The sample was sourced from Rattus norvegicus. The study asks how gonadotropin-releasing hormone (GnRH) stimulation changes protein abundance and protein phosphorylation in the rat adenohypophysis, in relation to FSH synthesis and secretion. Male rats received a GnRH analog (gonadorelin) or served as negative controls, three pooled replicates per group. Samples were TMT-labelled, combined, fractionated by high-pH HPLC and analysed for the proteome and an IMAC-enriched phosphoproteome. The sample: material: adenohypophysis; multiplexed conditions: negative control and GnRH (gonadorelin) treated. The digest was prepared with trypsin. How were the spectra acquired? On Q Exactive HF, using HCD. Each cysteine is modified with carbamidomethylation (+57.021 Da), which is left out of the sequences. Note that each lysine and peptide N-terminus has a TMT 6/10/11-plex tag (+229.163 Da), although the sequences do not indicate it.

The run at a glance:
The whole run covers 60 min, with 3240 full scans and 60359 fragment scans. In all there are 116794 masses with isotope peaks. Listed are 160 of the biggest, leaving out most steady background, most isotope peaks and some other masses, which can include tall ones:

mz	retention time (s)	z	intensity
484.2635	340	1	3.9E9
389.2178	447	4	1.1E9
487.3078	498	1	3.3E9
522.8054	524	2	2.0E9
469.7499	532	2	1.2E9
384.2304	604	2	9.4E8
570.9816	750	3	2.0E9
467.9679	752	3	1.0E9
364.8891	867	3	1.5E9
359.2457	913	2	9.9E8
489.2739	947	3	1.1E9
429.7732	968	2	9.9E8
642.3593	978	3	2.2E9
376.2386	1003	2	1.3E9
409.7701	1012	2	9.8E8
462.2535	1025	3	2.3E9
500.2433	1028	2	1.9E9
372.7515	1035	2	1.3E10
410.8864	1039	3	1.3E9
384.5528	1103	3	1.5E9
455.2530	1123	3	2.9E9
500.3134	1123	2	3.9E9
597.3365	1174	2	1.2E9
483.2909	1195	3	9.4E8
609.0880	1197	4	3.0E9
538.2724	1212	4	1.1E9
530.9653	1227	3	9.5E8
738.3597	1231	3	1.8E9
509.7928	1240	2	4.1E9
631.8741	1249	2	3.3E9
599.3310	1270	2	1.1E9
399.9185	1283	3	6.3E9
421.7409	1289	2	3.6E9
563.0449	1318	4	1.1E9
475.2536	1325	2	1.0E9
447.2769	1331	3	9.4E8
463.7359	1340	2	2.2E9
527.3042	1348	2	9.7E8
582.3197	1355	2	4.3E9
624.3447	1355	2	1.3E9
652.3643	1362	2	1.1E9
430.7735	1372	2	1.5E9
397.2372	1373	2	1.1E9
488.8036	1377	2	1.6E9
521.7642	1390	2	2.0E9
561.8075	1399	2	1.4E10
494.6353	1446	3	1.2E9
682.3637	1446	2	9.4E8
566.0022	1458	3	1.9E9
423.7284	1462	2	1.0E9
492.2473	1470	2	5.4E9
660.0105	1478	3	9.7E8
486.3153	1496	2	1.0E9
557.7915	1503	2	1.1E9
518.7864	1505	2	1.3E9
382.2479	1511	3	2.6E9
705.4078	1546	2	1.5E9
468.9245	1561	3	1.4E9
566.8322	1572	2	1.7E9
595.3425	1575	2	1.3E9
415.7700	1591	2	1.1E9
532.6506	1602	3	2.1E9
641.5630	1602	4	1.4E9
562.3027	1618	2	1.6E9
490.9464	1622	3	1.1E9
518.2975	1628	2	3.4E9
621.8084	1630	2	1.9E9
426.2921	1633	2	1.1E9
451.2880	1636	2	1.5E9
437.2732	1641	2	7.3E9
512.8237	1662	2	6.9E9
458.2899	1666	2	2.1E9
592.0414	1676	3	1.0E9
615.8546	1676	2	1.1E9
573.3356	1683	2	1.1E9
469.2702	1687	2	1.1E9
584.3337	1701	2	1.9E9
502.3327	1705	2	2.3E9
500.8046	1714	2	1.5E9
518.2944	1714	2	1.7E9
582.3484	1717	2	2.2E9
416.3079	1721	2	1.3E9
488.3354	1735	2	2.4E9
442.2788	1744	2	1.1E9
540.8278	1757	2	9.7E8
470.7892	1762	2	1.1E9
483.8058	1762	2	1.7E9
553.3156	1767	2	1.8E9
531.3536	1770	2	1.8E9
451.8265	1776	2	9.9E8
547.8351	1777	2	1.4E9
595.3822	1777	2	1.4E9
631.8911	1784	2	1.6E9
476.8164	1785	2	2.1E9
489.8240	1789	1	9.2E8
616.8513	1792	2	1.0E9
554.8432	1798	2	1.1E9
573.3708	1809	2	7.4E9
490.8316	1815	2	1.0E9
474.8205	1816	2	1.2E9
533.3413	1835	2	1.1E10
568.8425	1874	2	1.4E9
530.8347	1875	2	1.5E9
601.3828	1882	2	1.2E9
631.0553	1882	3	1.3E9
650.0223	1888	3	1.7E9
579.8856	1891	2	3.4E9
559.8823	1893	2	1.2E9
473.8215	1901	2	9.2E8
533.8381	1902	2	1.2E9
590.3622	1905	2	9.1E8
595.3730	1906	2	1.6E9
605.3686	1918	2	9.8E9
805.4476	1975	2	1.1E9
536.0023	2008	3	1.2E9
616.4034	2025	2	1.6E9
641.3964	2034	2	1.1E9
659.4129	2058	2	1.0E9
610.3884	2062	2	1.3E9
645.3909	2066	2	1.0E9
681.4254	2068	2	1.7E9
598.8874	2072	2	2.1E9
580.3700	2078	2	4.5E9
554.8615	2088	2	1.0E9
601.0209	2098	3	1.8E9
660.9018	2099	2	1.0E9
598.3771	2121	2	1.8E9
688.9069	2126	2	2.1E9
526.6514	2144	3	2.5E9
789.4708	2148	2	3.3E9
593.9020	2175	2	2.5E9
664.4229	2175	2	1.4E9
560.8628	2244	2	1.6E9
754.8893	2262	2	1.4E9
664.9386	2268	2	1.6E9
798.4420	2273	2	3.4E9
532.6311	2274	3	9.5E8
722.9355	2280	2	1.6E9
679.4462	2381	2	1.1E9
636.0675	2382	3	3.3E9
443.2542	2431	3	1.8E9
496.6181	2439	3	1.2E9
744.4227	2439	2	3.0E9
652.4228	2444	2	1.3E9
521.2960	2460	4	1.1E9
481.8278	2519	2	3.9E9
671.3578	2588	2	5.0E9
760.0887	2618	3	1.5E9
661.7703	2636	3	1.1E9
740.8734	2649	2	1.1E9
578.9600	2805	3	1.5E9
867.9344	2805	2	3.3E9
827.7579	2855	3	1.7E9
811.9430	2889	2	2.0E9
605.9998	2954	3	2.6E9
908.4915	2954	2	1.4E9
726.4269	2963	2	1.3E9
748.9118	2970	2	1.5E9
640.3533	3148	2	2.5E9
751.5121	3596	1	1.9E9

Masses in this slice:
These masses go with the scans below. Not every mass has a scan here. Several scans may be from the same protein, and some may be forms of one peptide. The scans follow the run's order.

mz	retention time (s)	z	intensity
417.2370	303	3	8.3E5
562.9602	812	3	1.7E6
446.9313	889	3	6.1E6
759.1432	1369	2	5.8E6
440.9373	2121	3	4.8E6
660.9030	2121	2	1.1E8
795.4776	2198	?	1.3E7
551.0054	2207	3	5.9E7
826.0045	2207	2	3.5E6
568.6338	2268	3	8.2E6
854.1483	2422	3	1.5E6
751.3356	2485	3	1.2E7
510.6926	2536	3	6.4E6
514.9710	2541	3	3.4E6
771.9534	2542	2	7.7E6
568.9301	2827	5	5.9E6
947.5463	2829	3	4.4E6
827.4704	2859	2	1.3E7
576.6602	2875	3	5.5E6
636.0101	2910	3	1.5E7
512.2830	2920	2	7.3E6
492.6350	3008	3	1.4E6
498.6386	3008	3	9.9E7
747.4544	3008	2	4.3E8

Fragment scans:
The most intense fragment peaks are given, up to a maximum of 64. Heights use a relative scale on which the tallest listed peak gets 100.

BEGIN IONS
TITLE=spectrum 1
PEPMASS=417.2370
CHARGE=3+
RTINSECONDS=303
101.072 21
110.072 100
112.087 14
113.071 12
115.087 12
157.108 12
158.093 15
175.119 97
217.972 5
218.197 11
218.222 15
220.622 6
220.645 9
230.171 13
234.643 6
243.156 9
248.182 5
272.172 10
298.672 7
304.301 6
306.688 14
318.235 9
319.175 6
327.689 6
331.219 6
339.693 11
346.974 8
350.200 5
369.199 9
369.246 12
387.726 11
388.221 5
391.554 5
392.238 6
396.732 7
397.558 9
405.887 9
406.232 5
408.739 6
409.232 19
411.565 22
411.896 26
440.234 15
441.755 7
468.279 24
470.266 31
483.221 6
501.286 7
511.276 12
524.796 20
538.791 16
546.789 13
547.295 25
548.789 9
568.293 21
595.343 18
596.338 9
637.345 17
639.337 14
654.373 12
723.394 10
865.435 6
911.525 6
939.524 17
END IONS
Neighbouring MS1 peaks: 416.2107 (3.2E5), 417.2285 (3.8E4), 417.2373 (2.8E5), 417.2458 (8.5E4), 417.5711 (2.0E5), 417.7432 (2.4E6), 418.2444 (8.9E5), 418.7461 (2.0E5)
Ion assignments: 101.072 (Q immonium), 110.072 (H immonium), 112.087 (R-17 immonium), 157.108 (y_1-18), 158.093 (y_1-17), 175.119 (y_1), 230.171 (intact tag), 234.643 (b_2^2+), 272.172 (y_2), 298.672 (b_3^2+), 319.175 (y_5-17^2+), 327.689 (y_5^2+), 331.219 (b_1), 411.565 (prec-17^3+), 411.896 (prec-17^3+ iso1), 468.279 (b_2), 596.338 (b_3), 637.345 (y_5-17), 654.373 (y_5)
Candidate peptides:
- THQPERPR | 45%
- something unlisted | 55%
Protein: Zinc finger protein 219 (Zfp219, A6KEF7), if the peptide is right

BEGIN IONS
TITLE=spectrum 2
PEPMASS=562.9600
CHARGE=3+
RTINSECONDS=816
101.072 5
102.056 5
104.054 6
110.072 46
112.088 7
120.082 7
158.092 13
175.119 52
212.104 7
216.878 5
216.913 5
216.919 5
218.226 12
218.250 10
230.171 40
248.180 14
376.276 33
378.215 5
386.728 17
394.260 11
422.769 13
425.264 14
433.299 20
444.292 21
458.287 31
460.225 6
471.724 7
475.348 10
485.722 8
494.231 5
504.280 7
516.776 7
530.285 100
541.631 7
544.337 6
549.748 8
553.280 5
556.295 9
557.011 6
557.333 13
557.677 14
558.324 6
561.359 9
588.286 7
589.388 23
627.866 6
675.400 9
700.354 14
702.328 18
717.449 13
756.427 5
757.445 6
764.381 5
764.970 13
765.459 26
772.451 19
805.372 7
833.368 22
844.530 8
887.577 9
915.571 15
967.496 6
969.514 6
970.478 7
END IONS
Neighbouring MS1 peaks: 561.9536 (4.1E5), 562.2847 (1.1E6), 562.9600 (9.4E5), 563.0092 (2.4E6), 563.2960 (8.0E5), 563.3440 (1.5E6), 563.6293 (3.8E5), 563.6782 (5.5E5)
Ion assignments: 101.072 (Q immonium), 104.054 (M immonium), 110.072 (H immonium), 230.171 (intact tag), 376.276 (y_1), 460.225 (b_2), 475.348 (y_2), 485.722 (b_6^2+), 549.748 (b_7^2+), 588.286 (b_3), 589.388 (y_3), 702.328 (b_4), 717.449 (y_4), 805.372 (a_5), 833.368 (b_5)
Candidate peptides:
- DDQNMHQNVK | 99%
Protein: Glycoprotein endo-alpha-1,2-mannosidase (Manea, Q5GF25)

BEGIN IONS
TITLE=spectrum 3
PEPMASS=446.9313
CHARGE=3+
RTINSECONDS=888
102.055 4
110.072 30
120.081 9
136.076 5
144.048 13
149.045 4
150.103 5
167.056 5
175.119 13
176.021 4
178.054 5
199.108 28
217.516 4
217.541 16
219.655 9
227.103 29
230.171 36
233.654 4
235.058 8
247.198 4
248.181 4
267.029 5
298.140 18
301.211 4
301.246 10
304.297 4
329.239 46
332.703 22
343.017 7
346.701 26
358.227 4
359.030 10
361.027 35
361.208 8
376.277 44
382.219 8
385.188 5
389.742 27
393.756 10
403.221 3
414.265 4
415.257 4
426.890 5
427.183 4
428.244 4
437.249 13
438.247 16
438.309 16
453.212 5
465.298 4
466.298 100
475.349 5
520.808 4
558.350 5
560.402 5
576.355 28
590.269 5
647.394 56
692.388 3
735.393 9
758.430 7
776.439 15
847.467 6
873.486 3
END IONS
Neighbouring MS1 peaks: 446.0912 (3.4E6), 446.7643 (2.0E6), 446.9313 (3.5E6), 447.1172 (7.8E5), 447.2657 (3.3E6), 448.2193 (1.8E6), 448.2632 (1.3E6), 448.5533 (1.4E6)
Ion assignments: 102.055 (E immonium), 110.072 (H immonium), 199.108 (internal-PE-28), 227.103 (internal-PE), 230.171 (intact tag), 233.654 (b_2^2+), 298.140 (internal-PEA), 301.246 (a_1), 329.239 (b_1), 346.701 (b_4^2+), 376.277 (y_1), 382.219 (b_5^2+), 427.183 (internal-PEAQ[+0.9840]), 428.244 (y_6-18^2+), 437.249 (y_6^2+), 438.309 (a_2), 466.298 (b_2), 558.350 (y_3-18), 576.355 (y_3), 647.394 (y_4), 692.388 (b_4), 758.430 (y_5-18), 776.439 (y_5), 873.486 (y_6)
Candidate peptides:
- VHPEAQ[+0.9840]AK | 99%
Protein: Proteasome activator complex subunit 1 (Psme1, Q63797)

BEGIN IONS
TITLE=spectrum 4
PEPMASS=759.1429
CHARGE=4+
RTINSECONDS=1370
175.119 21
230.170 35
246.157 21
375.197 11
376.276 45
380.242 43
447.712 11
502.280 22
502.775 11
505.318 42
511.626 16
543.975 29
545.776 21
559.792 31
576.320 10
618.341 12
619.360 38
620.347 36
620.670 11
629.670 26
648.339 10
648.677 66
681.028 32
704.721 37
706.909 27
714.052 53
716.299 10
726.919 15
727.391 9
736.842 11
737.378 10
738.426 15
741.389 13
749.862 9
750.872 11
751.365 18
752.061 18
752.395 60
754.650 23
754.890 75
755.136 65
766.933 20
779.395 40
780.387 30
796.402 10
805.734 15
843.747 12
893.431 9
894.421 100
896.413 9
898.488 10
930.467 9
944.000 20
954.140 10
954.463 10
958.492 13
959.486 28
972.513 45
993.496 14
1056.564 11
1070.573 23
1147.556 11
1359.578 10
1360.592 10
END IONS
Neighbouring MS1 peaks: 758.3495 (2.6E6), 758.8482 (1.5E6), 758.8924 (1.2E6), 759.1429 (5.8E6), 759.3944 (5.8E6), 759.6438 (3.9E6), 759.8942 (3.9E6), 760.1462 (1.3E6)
Ion assignments: 230.170 (intact tag), 376.276 (y_1), 380.242 (b_3^2+), 447.712 (y_5^2+), 502.280 (b_5^2+), 505.318 (y_2), 511.626 (b_8^3+), 543.975 (b_9^3+), 545.776 (y_7^2+), 559.792 (b_6^2+), 576.320 (b_10^3+), 619.360 (y_3), 629.670 (b_11^3+), 648.677 (b_12^3+), 681.028 (b_13^3+), 714.052 (b_14^3+), 738.426 (b_7^2+), 751.365 (y_11^2+), 752.395 (b_15^3+), 754.650 (prec-18^4+), 754.890 (prec-17^4+), 755.136 (prec-17^4+ iso1), 766.933 (b_8^2+), 779.395 (y_4), 805.734 (b_16^3+), 843.747 (b_17^3+), 894.421 (y_5), 944.000 (b_11^2+), 958.492 (y_13^2+), 972.513 (b_12^2+), 993.496 (y_6), 1070.573 (b_14^2+), 1147.556 (y_8)
Candidate peptides:
- KGDEDDKGPPCGPVN[+0.9840]CNEK | 55%
- KGDEDDKGPPCGPVNCN[+0.9840]EK | 40%
The site of the modification is ambiguous.
Protein: Proteasome activator complex subunit 1 (Psme1, Q63797)

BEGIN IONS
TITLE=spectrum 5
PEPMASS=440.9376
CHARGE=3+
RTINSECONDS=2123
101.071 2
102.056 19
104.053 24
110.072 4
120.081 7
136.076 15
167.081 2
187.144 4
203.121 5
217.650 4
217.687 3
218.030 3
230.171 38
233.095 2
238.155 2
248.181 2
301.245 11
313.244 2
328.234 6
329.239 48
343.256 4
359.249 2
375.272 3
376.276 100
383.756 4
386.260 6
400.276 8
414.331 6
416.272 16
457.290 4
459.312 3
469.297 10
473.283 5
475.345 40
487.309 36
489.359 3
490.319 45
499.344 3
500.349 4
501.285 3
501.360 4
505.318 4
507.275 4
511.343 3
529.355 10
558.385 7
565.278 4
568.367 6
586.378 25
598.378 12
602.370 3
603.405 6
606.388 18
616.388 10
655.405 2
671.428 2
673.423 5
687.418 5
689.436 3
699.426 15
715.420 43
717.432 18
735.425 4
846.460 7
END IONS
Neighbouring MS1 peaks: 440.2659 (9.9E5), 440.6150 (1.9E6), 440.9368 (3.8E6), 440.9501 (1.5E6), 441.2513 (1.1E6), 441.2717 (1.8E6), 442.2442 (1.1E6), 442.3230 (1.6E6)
Ion assignments: 102.056 (E immonium), 104.053 (M immonium), 230.171 (intact tag), 301.245 (a_1), 329.239 (b_1), 359.249 (y_1-17), 376.276 (y_1), 400.276 (b_2), 459.312 (a_3), 469.297 (b_3-18), 475.345 (y_2), 487.309 (b_3), 558.385 (a_4), 568.367 (b_4-18), 586.378 (b_4), 606.388 (y_3), 715.420 (b_5), 735.425 (y_4), 846.460 (b_6)
Candidate peptides:
- VASVEMVK | 99%
Protein: Asparagine synthetase [glutamine-hydrolyzing] (Asns, P49088)

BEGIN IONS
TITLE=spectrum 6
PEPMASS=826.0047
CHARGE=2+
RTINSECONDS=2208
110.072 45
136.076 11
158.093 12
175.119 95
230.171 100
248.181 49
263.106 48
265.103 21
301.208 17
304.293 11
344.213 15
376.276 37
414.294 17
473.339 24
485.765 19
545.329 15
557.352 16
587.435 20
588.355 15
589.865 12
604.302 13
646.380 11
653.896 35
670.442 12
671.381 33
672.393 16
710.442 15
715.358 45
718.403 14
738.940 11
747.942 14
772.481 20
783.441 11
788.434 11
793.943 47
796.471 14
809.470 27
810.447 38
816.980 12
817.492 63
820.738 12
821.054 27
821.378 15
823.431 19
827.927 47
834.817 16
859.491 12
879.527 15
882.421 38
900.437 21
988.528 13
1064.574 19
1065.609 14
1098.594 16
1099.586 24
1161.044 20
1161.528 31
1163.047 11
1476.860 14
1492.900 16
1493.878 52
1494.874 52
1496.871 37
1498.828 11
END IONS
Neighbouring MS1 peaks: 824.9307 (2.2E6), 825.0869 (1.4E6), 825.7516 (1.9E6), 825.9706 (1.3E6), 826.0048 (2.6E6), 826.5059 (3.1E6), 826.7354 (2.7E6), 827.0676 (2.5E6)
Ion assignments: 136.076 (Y immonium), 158.093 (y_1-17), 175.119 (y_1), 230.171 (intact tag), 587.435 (b_1), 589.865 (b_6^2+), 653.896 (b_7^2+), 710.442 (b_8^2+), 738.940 (b_9^2+), 772.481 (y_7), 816.980 (prec-18^2+), 817.492 (prec-17^2+), 879.527 (b_3), 1064.574 (y_9), 1476.860 (b_9)
Candidate peptides:
- KYESVLQLGR | 98%
Protein: Arfaptin-2 (Arfip2, Q6AY65)

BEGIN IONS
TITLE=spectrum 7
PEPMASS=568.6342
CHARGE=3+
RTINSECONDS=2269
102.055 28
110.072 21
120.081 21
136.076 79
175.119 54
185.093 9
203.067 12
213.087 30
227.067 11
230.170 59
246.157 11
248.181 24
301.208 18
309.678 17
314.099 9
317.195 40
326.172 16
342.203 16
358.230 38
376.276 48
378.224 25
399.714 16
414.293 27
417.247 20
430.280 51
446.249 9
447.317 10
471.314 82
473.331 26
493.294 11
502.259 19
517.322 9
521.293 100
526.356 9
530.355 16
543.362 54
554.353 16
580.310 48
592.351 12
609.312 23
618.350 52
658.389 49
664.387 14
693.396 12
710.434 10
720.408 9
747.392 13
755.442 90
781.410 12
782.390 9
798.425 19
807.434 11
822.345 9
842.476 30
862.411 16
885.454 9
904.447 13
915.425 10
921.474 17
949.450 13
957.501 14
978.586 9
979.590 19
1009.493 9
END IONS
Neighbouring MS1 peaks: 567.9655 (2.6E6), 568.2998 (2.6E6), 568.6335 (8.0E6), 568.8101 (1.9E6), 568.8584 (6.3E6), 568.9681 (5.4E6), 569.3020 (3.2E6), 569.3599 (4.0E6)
Ion assignments: 102.055 (E immonium), 175.119 (y_1), 230.170 (intact tag), 246.157 (y_2), 301.208 (b_1), 317.195 (y_3), 326.172 (internal-PDL), 342.203 (internal-DLL), 378.224 (y_7^2+), 414.293 (b_2), 430.280 (y_4), 471.314 (b_3), 543.362 (y_5), 554.353 (b_4-64), 618.350 (b_4), 658.389 (y_6), 747.392 (b_5), 755.442 (y_7), 798.425 (b_6-64), 842.476 (y_8), 862.411 (b_6), 885.454 (b_7-64), 949.450 (b_7), 957.501 (y_9)
Candidate peptides:
- AIGM[+15.9949]EDSPDLLAAR | 99%
Protein: Asparagine synthetase [glutamine-hydrolyzing] (Asns, P49088)

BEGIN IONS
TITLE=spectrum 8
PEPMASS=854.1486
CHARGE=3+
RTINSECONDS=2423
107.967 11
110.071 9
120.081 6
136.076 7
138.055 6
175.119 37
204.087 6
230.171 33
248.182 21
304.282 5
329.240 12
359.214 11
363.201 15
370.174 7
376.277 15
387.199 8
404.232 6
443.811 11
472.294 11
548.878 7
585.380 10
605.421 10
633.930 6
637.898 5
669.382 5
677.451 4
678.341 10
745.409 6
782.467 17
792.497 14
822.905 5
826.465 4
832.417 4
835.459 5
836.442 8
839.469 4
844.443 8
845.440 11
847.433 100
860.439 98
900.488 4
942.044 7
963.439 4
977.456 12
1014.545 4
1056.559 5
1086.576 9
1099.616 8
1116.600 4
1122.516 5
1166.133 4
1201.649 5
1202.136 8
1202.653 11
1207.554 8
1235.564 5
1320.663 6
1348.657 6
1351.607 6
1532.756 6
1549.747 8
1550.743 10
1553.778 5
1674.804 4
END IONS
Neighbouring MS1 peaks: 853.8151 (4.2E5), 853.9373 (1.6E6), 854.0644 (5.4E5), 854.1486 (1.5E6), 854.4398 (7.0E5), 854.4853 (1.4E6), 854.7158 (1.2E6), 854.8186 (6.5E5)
Ion assignments: 175.119 (y_1), 230.171 (intact tag), 329.240 (b_1), 363.201 (y_3), 443.811 (b_4^2+), 548.878 (b_6^2+), 605.421 (b_7^2+), 633.930 (b_8^2+), 677.451 (b_9^2+), 678.341 (y_6), 792.497 (b_11^2+), 942.044 (b_14^2+), 977.456 (y_9), 1099.616 (b_17^2+), 1116.600 (y_19^2+), 1207.554 (y_11), 1351.607 (y_13), 1674.804 (y_16)
Candidate peptides:
- VISKPLLGSTEPSDTVDSTR | 99%
Protein: RCG35999, isoform CRA_b (Smtn, A6IKC2)

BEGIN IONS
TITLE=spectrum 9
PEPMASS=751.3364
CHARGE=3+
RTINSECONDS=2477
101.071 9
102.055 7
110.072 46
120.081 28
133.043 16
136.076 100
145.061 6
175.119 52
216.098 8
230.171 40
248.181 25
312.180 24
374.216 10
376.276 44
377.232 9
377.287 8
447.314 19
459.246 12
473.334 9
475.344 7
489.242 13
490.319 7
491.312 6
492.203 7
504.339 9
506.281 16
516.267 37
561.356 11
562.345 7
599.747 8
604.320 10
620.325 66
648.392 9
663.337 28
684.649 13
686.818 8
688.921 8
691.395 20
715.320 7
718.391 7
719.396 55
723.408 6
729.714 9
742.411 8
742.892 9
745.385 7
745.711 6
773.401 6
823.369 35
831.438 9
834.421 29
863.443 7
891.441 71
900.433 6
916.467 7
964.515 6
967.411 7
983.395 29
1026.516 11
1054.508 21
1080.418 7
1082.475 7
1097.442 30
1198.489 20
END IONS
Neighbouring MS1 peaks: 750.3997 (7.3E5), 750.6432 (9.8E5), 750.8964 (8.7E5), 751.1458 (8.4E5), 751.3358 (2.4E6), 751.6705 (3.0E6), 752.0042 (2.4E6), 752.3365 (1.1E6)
Ion assignments: 102.055 (E immonium), 110.072 (H immonium), 120.081 (F immonium), 133.043 (C(cam) immonium), 136.076 (Y immonium), 175.119 (y_1), 216.098 (internal-TN), 230.171 (intact tag), 312.180 (y_2), 459.246 (y_3), 492.203 (y_7^2+), 506.281 (b_2), 516.267 (y_4), 599.747 (y_9^2+), 620.325 (b_3), 663.337 (y_5), 691.395 (a_4), 719.396 (b_4), 823.369 (y_6), 834.421 (b_5), 863.443 (a_6), 891.441 (b_6), 983.395 (y_7), 1026.516 (a_7), 1054.508 (b_7), 1080.418 (y_8-17), 1097.442 (y_8), 1198.489 (y_9)
Candidate peptides:
- FENVN[+0.9840]GYTNCCFGFHR | 99%
Protein: Asparagine synthetase [glutamine-hydrolyzing] (Asns, P49088)

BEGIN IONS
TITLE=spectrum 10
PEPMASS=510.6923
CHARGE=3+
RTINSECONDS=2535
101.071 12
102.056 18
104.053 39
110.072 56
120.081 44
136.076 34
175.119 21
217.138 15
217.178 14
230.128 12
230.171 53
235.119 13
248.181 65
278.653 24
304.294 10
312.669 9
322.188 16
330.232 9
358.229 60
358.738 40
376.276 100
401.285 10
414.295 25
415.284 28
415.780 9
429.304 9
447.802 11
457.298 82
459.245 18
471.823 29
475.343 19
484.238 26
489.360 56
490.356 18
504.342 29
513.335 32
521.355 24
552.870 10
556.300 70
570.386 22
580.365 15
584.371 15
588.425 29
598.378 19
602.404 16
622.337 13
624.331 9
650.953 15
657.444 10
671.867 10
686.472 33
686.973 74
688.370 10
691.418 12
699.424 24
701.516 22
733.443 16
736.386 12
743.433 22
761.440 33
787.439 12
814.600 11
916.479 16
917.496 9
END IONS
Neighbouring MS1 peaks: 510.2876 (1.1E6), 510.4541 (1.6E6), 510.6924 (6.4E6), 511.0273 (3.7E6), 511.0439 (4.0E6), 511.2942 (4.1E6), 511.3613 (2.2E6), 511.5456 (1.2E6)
Ion assignments: 102.056 (E immonium), 230.171 (intact tag), 358.738 (b_2^2+), 376.276 (y_1), 415.284 (b_3^2+), 471.823 (b_4^2+), 489.360 (y_2), 521.355 (b_5^2+), 588.425 (y_3), 701.516 (y_4), 814.600 (y_5)
Candidate peptides:
- KELLVLK | 50%
- KEIIVIK | 50%
The I/L forms fit the peaks equally well.
Protein: A-kinase anchor protein 4 (Akap4, O35774)

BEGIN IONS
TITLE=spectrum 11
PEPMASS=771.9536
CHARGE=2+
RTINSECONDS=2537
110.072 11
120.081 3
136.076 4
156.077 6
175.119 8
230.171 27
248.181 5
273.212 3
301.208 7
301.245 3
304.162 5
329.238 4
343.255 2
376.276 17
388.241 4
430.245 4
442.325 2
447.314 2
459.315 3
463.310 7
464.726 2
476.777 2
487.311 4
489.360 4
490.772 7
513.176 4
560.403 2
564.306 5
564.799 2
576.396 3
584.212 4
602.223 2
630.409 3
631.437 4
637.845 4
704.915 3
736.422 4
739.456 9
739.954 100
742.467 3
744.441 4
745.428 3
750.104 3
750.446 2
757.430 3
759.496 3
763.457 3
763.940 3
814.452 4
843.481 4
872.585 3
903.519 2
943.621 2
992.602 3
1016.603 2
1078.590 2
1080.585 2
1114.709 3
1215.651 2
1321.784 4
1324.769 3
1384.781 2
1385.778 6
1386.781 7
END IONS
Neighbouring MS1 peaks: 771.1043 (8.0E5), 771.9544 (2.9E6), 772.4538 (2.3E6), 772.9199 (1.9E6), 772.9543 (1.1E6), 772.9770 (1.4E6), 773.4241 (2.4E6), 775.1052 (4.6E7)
Ion assignments: 136.076 (Y immonium), 230.171 (intact tag), 273.212 (a_1), 301.208 (b_1), 376.276 (y_1), 388.241 (b_2), 459.315 (a_3), 463.310 (y_2), 487.311 (b_3), 576.396 (y_3), 739.954 (prec-64^2+), 903.519 (b_7-64), 992.602 (y_7-64), 1016.603 (b_8-64), 1080.585 (b_8)
Candidate peptides:
- ASVGM[+15.9949]YLISK | 90%
Protein: Asparagine synthetase [glutamine-hydrolyzing] (Asns, P49088)

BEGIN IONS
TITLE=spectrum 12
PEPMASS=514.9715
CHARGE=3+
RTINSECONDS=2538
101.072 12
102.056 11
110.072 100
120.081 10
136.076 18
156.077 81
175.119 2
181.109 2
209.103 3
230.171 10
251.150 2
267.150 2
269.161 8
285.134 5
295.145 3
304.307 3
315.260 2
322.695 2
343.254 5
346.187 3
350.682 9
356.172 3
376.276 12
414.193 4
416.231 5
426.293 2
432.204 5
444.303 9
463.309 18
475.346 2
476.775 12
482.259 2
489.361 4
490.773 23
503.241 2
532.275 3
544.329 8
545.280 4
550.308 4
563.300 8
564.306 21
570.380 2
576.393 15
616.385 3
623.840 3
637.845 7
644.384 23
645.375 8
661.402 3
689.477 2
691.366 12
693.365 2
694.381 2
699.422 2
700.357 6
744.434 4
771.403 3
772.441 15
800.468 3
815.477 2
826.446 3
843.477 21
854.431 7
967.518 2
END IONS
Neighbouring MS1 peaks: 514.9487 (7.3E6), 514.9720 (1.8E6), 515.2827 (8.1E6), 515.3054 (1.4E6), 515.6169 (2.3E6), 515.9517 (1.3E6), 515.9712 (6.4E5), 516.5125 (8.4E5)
Same neutral mass as scan 11, in a different charge state and at about the same time. Shared peaks include that scan's y_1, y_2 and y_3.
Ion assignments: 136.076 (Y immonium), 230.171 (intact tag), 376.276 (y_1), 463.309 (y_2), 544.329 (b_4), 576.393 (y_3), 689.477 (y_4), 691.366 (b_5), 854.431 (b_6), 967.518 (b_7)
Candidate peptides:
- ASVGM[+15.9949]YLISK | 99%
Protein: Asparagine synthetase [glutamine-hydrolyzing] (Asns, P49088)

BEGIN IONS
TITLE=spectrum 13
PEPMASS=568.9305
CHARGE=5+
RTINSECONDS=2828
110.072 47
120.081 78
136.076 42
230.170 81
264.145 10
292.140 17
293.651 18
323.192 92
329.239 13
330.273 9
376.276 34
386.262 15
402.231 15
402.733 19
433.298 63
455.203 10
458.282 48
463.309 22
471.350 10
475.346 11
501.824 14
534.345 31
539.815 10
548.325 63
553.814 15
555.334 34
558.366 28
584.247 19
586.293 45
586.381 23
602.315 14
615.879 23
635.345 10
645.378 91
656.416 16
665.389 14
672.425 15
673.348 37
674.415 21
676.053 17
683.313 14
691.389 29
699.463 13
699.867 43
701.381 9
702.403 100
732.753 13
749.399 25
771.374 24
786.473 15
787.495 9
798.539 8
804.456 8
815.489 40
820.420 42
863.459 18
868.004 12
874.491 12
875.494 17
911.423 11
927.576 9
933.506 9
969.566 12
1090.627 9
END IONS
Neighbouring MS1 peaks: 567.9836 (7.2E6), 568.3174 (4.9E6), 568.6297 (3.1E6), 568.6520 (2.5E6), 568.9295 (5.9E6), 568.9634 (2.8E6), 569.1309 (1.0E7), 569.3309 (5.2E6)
Ion assignments: 110.072 (H immonium), 120.081 (F immonium), 136.076 (Y immonium), 230.170 (intact tag), 292.140 (internal-PGH), 323.192 (y_4^2+), 329.239 (b_1), 376.276 (y_1), 433.298 (y_2), 455.203 (internal-PGHY), 458.282 (b_2), 471.350 (internal-LK), 501.824 (y_5^2+), 548.325 (y_3), 553.814 (b_8^2+), 555.334 (b_3), 558.366 (y_6^2+), 584.247 (internal-PGHYE), 586.381 (internal-DLK), 615.879 (y_7^2+), 635.345 (b_9^2+), 645.378 (y_4), 672.425 (y_8^2+), 676.053 (y_14^3+), 683.313 (internal-PGHYEV), 699.463 (internal-LDLK), 699.867 (b_10^2+), 702.403 (b_4), 732.753 (b_15^3+), 749.399 (b_11^2+), 786.473 (y_10^2+), 787.495 (a_5), 815.489 (b_5), 863.459 (b_13^2+), 868.004 (y_11^2+), 969.566 (b_7)
Candidate peptides:
- VEPFLPGHYEVLDLKPN[+0.9840]GK | 99%
Protein: Asparagine synthetase [glutamine-hydrolyzing] (Asns, P49088)

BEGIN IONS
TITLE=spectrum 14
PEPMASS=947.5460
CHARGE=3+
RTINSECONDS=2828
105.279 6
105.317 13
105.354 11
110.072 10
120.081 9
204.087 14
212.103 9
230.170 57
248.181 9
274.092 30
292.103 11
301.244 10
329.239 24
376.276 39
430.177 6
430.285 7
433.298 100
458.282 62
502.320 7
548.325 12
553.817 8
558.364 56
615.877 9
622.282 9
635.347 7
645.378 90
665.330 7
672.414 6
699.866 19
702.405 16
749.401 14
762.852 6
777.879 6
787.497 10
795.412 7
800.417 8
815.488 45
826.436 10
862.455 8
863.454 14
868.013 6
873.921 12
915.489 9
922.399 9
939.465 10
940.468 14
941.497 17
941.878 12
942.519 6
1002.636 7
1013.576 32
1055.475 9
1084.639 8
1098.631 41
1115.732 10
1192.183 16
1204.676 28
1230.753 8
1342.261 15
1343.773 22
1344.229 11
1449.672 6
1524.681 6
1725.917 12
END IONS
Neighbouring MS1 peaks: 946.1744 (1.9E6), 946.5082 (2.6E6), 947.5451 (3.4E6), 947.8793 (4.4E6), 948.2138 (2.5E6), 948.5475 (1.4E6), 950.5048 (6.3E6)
Same neutral mass as scan 13, at another charge and at about the same time. Shared peaks include that scan's y_1, y_2, y_3, y_4, y_6^2+, y_7^2+, y_8^2+ and y_11^2+.
Ion assignments: 110.072 (H immonium), 120.081 (F immonium), 230.170 (intact tag), 301.244 (a_1), 329.239 (b_1), 376.276 (y_1), 430.285 (a_2), 433.298 (y_2), 458.282 (b_2), 548.325 (y_3), 553.817 (b_8^2+), 558.364 (y_6^2+), 615.877 (y_7^2+), 635.347 (b_9^2+), 645.378 (y_4), 672.414 (y_8^2+), 699.866 (b_10^2+), 702.405 (b_4), 749.401 (b_11^2+), 787.497 (a_5), 815.488 (b_5), 863.454 (b_13^2+), 868.013 (y_11^2+), 941.878 (prec-17^3+), 1002.636 (y_5), 1013.576 (y_14^2+), 1098.631 (b_15^2+), 1115.732 (y_6), 1192.183 (y_17^2+), 1204.676 (b_17^2+), 1230.753 (y_7), 1725.917 (b_13)
Candidate peptides:
- VEPFLPGHYEVLDLKPN[+0.9840]GK | 99%
Protein: Asparagine synthetase [glutamine-hydrolyzing] (Asns, P49088)

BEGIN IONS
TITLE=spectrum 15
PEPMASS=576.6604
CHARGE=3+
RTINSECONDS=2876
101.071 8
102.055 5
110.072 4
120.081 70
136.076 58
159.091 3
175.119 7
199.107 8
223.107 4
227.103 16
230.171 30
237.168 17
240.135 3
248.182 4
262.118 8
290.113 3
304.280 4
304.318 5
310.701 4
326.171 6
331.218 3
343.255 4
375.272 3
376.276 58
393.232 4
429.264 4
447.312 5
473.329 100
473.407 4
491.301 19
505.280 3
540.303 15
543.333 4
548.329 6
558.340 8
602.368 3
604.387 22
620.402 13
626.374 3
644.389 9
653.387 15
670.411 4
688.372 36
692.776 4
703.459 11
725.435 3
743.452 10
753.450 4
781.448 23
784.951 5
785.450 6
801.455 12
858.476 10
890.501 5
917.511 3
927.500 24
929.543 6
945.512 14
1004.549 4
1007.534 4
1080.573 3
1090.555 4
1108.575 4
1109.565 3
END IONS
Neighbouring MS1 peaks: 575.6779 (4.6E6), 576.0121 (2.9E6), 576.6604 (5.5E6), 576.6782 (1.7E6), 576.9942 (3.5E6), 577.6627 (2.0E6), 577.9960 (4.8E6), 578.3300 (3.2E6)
Ion assignments: 102.055 (E immonium), 120.081 (F immonium), 136.076 (Y immonium), 230.171 (intact tag), 237.168 (y_2^2+), 310.701 (y_3^2+), 331.218 (b_1), 376.276 (y_1), 473.329 (y_2), 620.402 (y_3), 688.372 (b_4), 801.455 (b_5), 858.476 (b_6), 917.511 (a_7), 945.512 (b_7), 1080.573 (a_8), 1090.555 (b_8-18), 1108.575 (b_8)
Candidate peptides:
- TEN[+0.9840]LLGSYFPK | 95%
Protein: Proteasome activator complex subunit 1 (Psme1, Q63797)

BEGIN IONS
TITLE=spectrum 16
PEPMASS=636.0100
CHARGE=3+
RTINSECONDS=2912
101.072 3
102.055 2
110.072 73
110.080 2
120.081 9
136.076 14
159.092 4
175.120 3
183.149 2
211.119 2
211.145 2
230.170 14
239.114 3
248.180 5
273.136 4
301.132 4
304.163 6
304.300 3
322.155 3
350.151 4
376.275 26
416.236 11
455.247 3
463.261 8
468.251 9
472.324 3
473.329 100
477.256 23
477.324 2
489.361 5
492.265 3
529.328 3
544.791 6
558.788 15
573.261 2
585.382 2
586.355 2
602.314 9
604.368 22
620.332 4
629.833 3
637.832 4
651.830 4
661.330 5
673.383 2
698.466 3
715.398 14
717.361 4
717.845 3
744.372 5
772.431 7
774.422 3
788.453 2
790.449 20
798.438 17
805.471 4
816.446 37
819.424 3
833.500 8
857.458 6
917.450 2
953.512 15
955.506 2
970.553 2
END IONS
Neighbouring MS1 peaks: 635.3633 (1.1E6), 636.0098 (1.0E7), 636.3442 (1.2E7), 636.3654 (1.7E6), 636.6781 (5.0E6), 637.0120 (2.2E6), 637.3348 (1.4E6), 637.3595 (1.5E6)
Ion assignments: 110.072 (H immonium), 136.076 (Y immonium), 159.092 (W immonium), 211.119 (internal-TH-28), 230.170 (intact tag), 239.114 (internal-TH), 273.136 (internal-HY-28), 301.132 (internal-HY), 322.155 (internal-YW-28), 350.151 (internal-YW), 376.275 (y_1), 416.236 (b_2), 468.251 (b_6-18^2+), 473.329 (y_2), 477.256 (b_6^2+), 558.788 (b_7^2+), 586.355 (y_3-18), 602.314 (b_3), 604.368 (y_3), 651.830 (b_8^2+), 715.398 (b_4), 788.453 (a_5), 790.449 (y_4), 798.438 (b_5-18), 816.446 (b_5), 953.512 (b_6)
Candidate peptides:
- ADWLTHYWMPK | 99%
Protein: Asparagine synthetase [glutamine-hydrolyzing] (Asns, P49088)

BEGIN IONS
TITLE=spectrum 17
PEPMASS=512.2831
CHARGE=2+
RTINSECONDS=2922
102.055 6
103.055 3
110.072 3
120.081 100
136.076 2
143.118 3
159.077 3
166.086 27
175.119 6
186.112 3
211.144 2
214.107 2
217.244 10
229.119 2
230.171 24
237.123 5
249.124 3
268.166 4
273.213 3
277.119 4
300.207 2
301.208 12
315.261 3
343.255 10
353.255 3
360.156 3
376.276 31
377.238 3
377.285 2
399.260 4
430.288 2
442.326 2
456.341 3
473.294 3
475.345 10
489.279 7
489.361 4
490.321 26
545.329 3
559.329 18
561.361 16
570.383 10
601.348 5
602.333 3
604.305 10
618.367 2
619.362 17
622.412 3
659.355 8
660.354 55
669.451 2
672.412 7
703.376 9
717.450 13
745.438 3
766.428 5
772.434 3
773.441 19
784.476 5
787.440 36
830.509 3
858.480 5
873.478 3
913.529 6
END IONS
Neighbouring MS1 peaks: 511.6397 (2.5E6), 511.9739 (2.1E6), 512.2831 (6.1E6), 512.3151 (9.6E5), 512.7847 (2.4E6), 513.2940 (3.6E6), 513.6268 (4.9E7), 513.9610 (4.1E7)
Ion assignments: 102.055 (E immonium), 120.081 (F immonium), 166.086 (y_1), 230.171 (intact tag), 237.123 (y_2), 315.261 (a_1), 343.255 (b_1), 430.288 (b_2), 559.329 (b_3), 672.412 (b_4), 787.440 (b_5), 858.480 (b_6)
Candidate peptides:
- ISELDAF | 98%
Protein: Proteasome activator complex subunit 1 (Psme1, Q63797)

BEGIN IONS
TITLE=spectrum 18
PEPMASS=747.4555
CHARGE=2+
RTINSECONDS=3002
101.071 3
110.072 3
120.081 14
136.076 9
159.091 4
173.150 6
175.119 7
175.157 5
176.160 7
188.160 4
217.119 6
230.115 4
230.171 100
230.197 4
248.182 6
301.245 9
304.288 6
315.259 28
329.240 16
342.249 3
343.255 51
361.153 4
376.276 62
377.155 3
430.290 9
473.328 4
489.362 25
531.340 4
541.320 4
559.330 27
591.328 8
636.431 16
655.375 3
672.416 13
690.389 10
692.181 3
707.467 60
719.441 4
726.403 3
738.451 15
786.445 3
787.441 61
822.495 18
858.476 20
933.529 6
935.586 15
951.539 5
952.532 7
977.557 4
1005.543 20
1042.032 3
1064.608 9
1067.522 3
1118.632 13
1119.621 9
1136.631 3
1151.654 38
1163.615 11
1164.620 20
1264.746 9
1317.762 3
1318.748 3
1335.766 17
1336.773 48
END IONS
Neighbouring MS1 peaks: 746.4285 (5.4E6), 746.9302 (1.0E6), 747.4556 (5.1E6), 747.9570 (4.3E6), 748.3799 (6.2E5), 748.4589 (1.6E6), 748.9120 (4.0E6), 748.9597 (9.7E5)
Relative to scan 17, the neutral mass is about 470.34 Da heavier. Shared peaks include that scan's b_1, b_2, b_3, b_4, b_5 and b_6. Shifted by that mass: that scan's y_1 to 636.431 (y_3 here), y_2 to 707.467 (y_4 here).
Ion assignments: 120.081 (F immonium), 230.171 (intact tag), 315.259 (a_1), 343.255 (b_1), 376.276 (y_1), 430.290 (b_2), 489.362 (y_2), 531.340 (a_3), 541.320 (b_3-18), 559.330 (b_3), 636.431 (y_3), 672.416 (b_4), 707.467 (y_4), 738.451 (prec-18^2+), 787.441 (b_5), 822.495 (y_5), 858.476 (b_6), 935.586 (y_6), 977.557 (a_7), 1005.543 (b_7), 1118.632 (b_8), 1151.654 (y_8)
Candidate peptides:
- ISELDAFLK | 99%
Protein: Proteasome activator complex subunit 1 (Psme1, Q63797)

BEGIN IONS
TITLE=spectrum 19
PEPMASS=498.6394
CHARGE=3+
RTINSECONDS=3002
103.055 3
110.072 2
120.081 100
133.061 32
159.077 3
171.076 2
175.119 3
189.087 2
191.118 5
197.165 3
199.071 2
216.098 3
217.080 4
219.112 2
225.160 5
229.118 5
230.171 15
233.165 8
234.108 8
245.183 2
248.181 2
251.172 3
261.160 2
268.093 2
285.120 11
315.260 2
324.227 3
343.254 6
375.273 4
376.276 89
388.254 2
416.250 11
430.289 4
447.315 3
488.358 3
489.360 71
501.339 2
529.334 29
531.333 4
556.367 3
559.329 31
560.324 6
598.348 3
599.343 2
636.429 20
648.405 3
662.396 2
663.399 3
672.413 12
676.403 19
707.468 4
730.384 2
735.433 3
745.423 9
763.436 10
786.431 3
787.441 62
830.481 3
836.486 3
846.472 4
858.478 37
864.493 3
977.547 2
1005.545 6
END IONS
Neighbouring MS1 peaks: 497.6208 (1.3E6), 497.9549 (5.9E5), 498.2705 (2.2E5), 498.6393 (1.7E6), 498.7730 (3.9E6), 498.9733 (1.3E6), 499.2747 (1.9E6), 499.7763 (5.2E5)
Same neutral mass as scan 18, at another charge and at about the same time. The peaks in common include that scan's b_4, b_5, b_6, b_7, y_1, y_2, y_3 and y_4.
Ion assignments: 120.081 (F immonium), 189.087 (internal-SE-28), 191.118 (internal-AF-28), 199.071 (internal-SE-18), 217.080 (internal-SE), 219.112 (internal-AF), 229.118 (internal-LD), 230.171 (intact tag), 233.165 (internal-FL-28), 245.183 (y_2^2+), 261.160 (internal-FL), 315.260 (a_1), 343.254 (b_1), 376.276 (y_1), 430.289 (b_2), 489.360 (y_2), 531.333 (a_3), 559.329 (b_3), 636.429 (y_3), 672.413 (b_4), 707.468 (y_4), 787.441 (b_5), 830.481 (a_6), 858.478 (b_6), 977.547 (a_7), 1005.545 (b_7)
Candidate peptides:
- ISELDAFLK | 99%
Protein: Proteasome activator complex subunit 1 (Psme1, Q63797)

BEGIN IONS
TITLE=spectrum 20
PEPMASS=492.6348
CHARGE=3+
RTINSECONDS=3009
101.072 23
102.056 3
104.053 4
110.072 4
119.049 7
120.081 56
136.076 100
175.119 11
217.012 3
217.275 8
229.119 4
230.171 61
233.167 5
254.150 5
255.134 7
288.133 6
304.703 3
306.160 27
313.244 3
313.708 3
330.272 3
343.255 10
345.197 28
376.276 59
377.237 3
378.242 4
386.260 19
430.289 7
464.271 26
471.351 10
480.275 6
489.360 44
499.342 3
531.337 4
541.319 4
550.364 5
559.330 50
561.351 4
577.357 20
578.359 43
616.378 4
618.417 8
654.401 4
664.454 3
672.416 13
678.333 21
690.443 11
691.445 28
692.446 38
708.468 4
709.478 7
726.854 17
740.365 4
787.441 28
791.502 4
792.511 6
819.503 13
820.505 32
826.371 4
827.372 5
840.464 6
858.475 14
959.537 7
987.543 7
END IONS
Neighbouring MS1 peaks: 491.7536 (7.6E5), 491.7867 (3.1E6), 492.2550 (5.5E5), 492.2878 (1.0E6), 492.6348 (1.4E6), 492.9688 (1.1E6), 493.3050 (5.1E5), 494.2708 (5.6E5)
Ion assignments: none made
Candidate peptides: no reliable match

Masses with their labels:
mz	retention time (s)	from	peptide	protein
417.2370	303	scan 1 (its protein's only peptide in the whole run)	THQPERPR (only a guess)	Zfp219, if the peptide is right (rests on one peptide)
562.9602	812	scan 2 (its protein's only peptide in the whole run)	DDQNMHQNVK	Manea (rests on one peptide)
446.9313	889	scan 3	VHPEAQ[+0.9840]AK	Psme1
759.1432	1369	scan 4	KGDEDDKGPPCGPVN[+0.9840]CNEK (site uncertain)	Psme1
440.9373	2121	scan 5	VASVEMVK	Asns
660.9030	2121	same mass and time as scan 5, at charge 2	VASVEMVK	Asns
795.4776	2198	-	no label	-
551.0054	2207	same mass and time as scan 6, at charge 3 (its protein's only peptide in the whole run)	KYESVLQLGR	Arfip2 (rests on one peptide)
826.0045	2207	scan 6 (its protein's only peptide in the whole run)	KYESVLQLGR	Arfip2 (rests on one peptide)
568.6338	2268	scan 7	AIGM[+15.9949]EDSPDLLAAR	Asns
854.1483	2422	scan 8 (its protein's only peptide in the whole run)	VISKPLLGSTEPSDTVDSTR	Smtn (rests on one peptide)
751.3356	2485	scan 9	FENVN[+0.9840]GYTNCCFGFHR	Asns
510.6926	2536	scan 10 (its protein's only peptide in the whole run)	KELLVLK (I or L uncertain)	Akap4 (rests on one peptide)
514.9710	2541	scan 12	ASVGM[+15.9949]YLISK	Asns
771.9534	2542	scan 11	ASVGM[+15.9949]YLISK	Asns
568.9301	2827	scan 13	VEPFLPGHYEVLDLKPN[+0.9840]GK	Asns
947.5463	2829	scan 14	VEPFLPGHYEVLDLKPN[+0.9840]GK	Asns
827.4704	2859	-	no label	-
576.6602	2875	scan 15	TEN[+0.9840]LLGSYFPK	Psme1
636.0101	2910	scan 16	ADWLTHYWMPK	Asns
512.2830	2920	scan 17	ISELDAF	Psme1
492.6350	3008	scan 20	no label	-
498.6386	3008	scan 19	ISELDAFLK	Psme1
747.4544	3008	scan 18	ISELDAFLK	Psme1

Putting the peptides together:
- Scans 3, 4, 15, 17, 18 and 19: 5 peptides of Proteasome activator complex subunit 1 (Psme1, Q63797). These scans cover residues 6-13, 25-35, 37-45 and 91-109 of its 249 residues.
- Scans 5, 7, 9, 11, 12, 13, 14 and 16: 6 peptides of Asparagine synthetase [glutamine-hydrolyzing] (Asns, P49088). These scans cover residues 34-49, 177-203, 287-300, 341-350 and 530-540 of its 561 residues.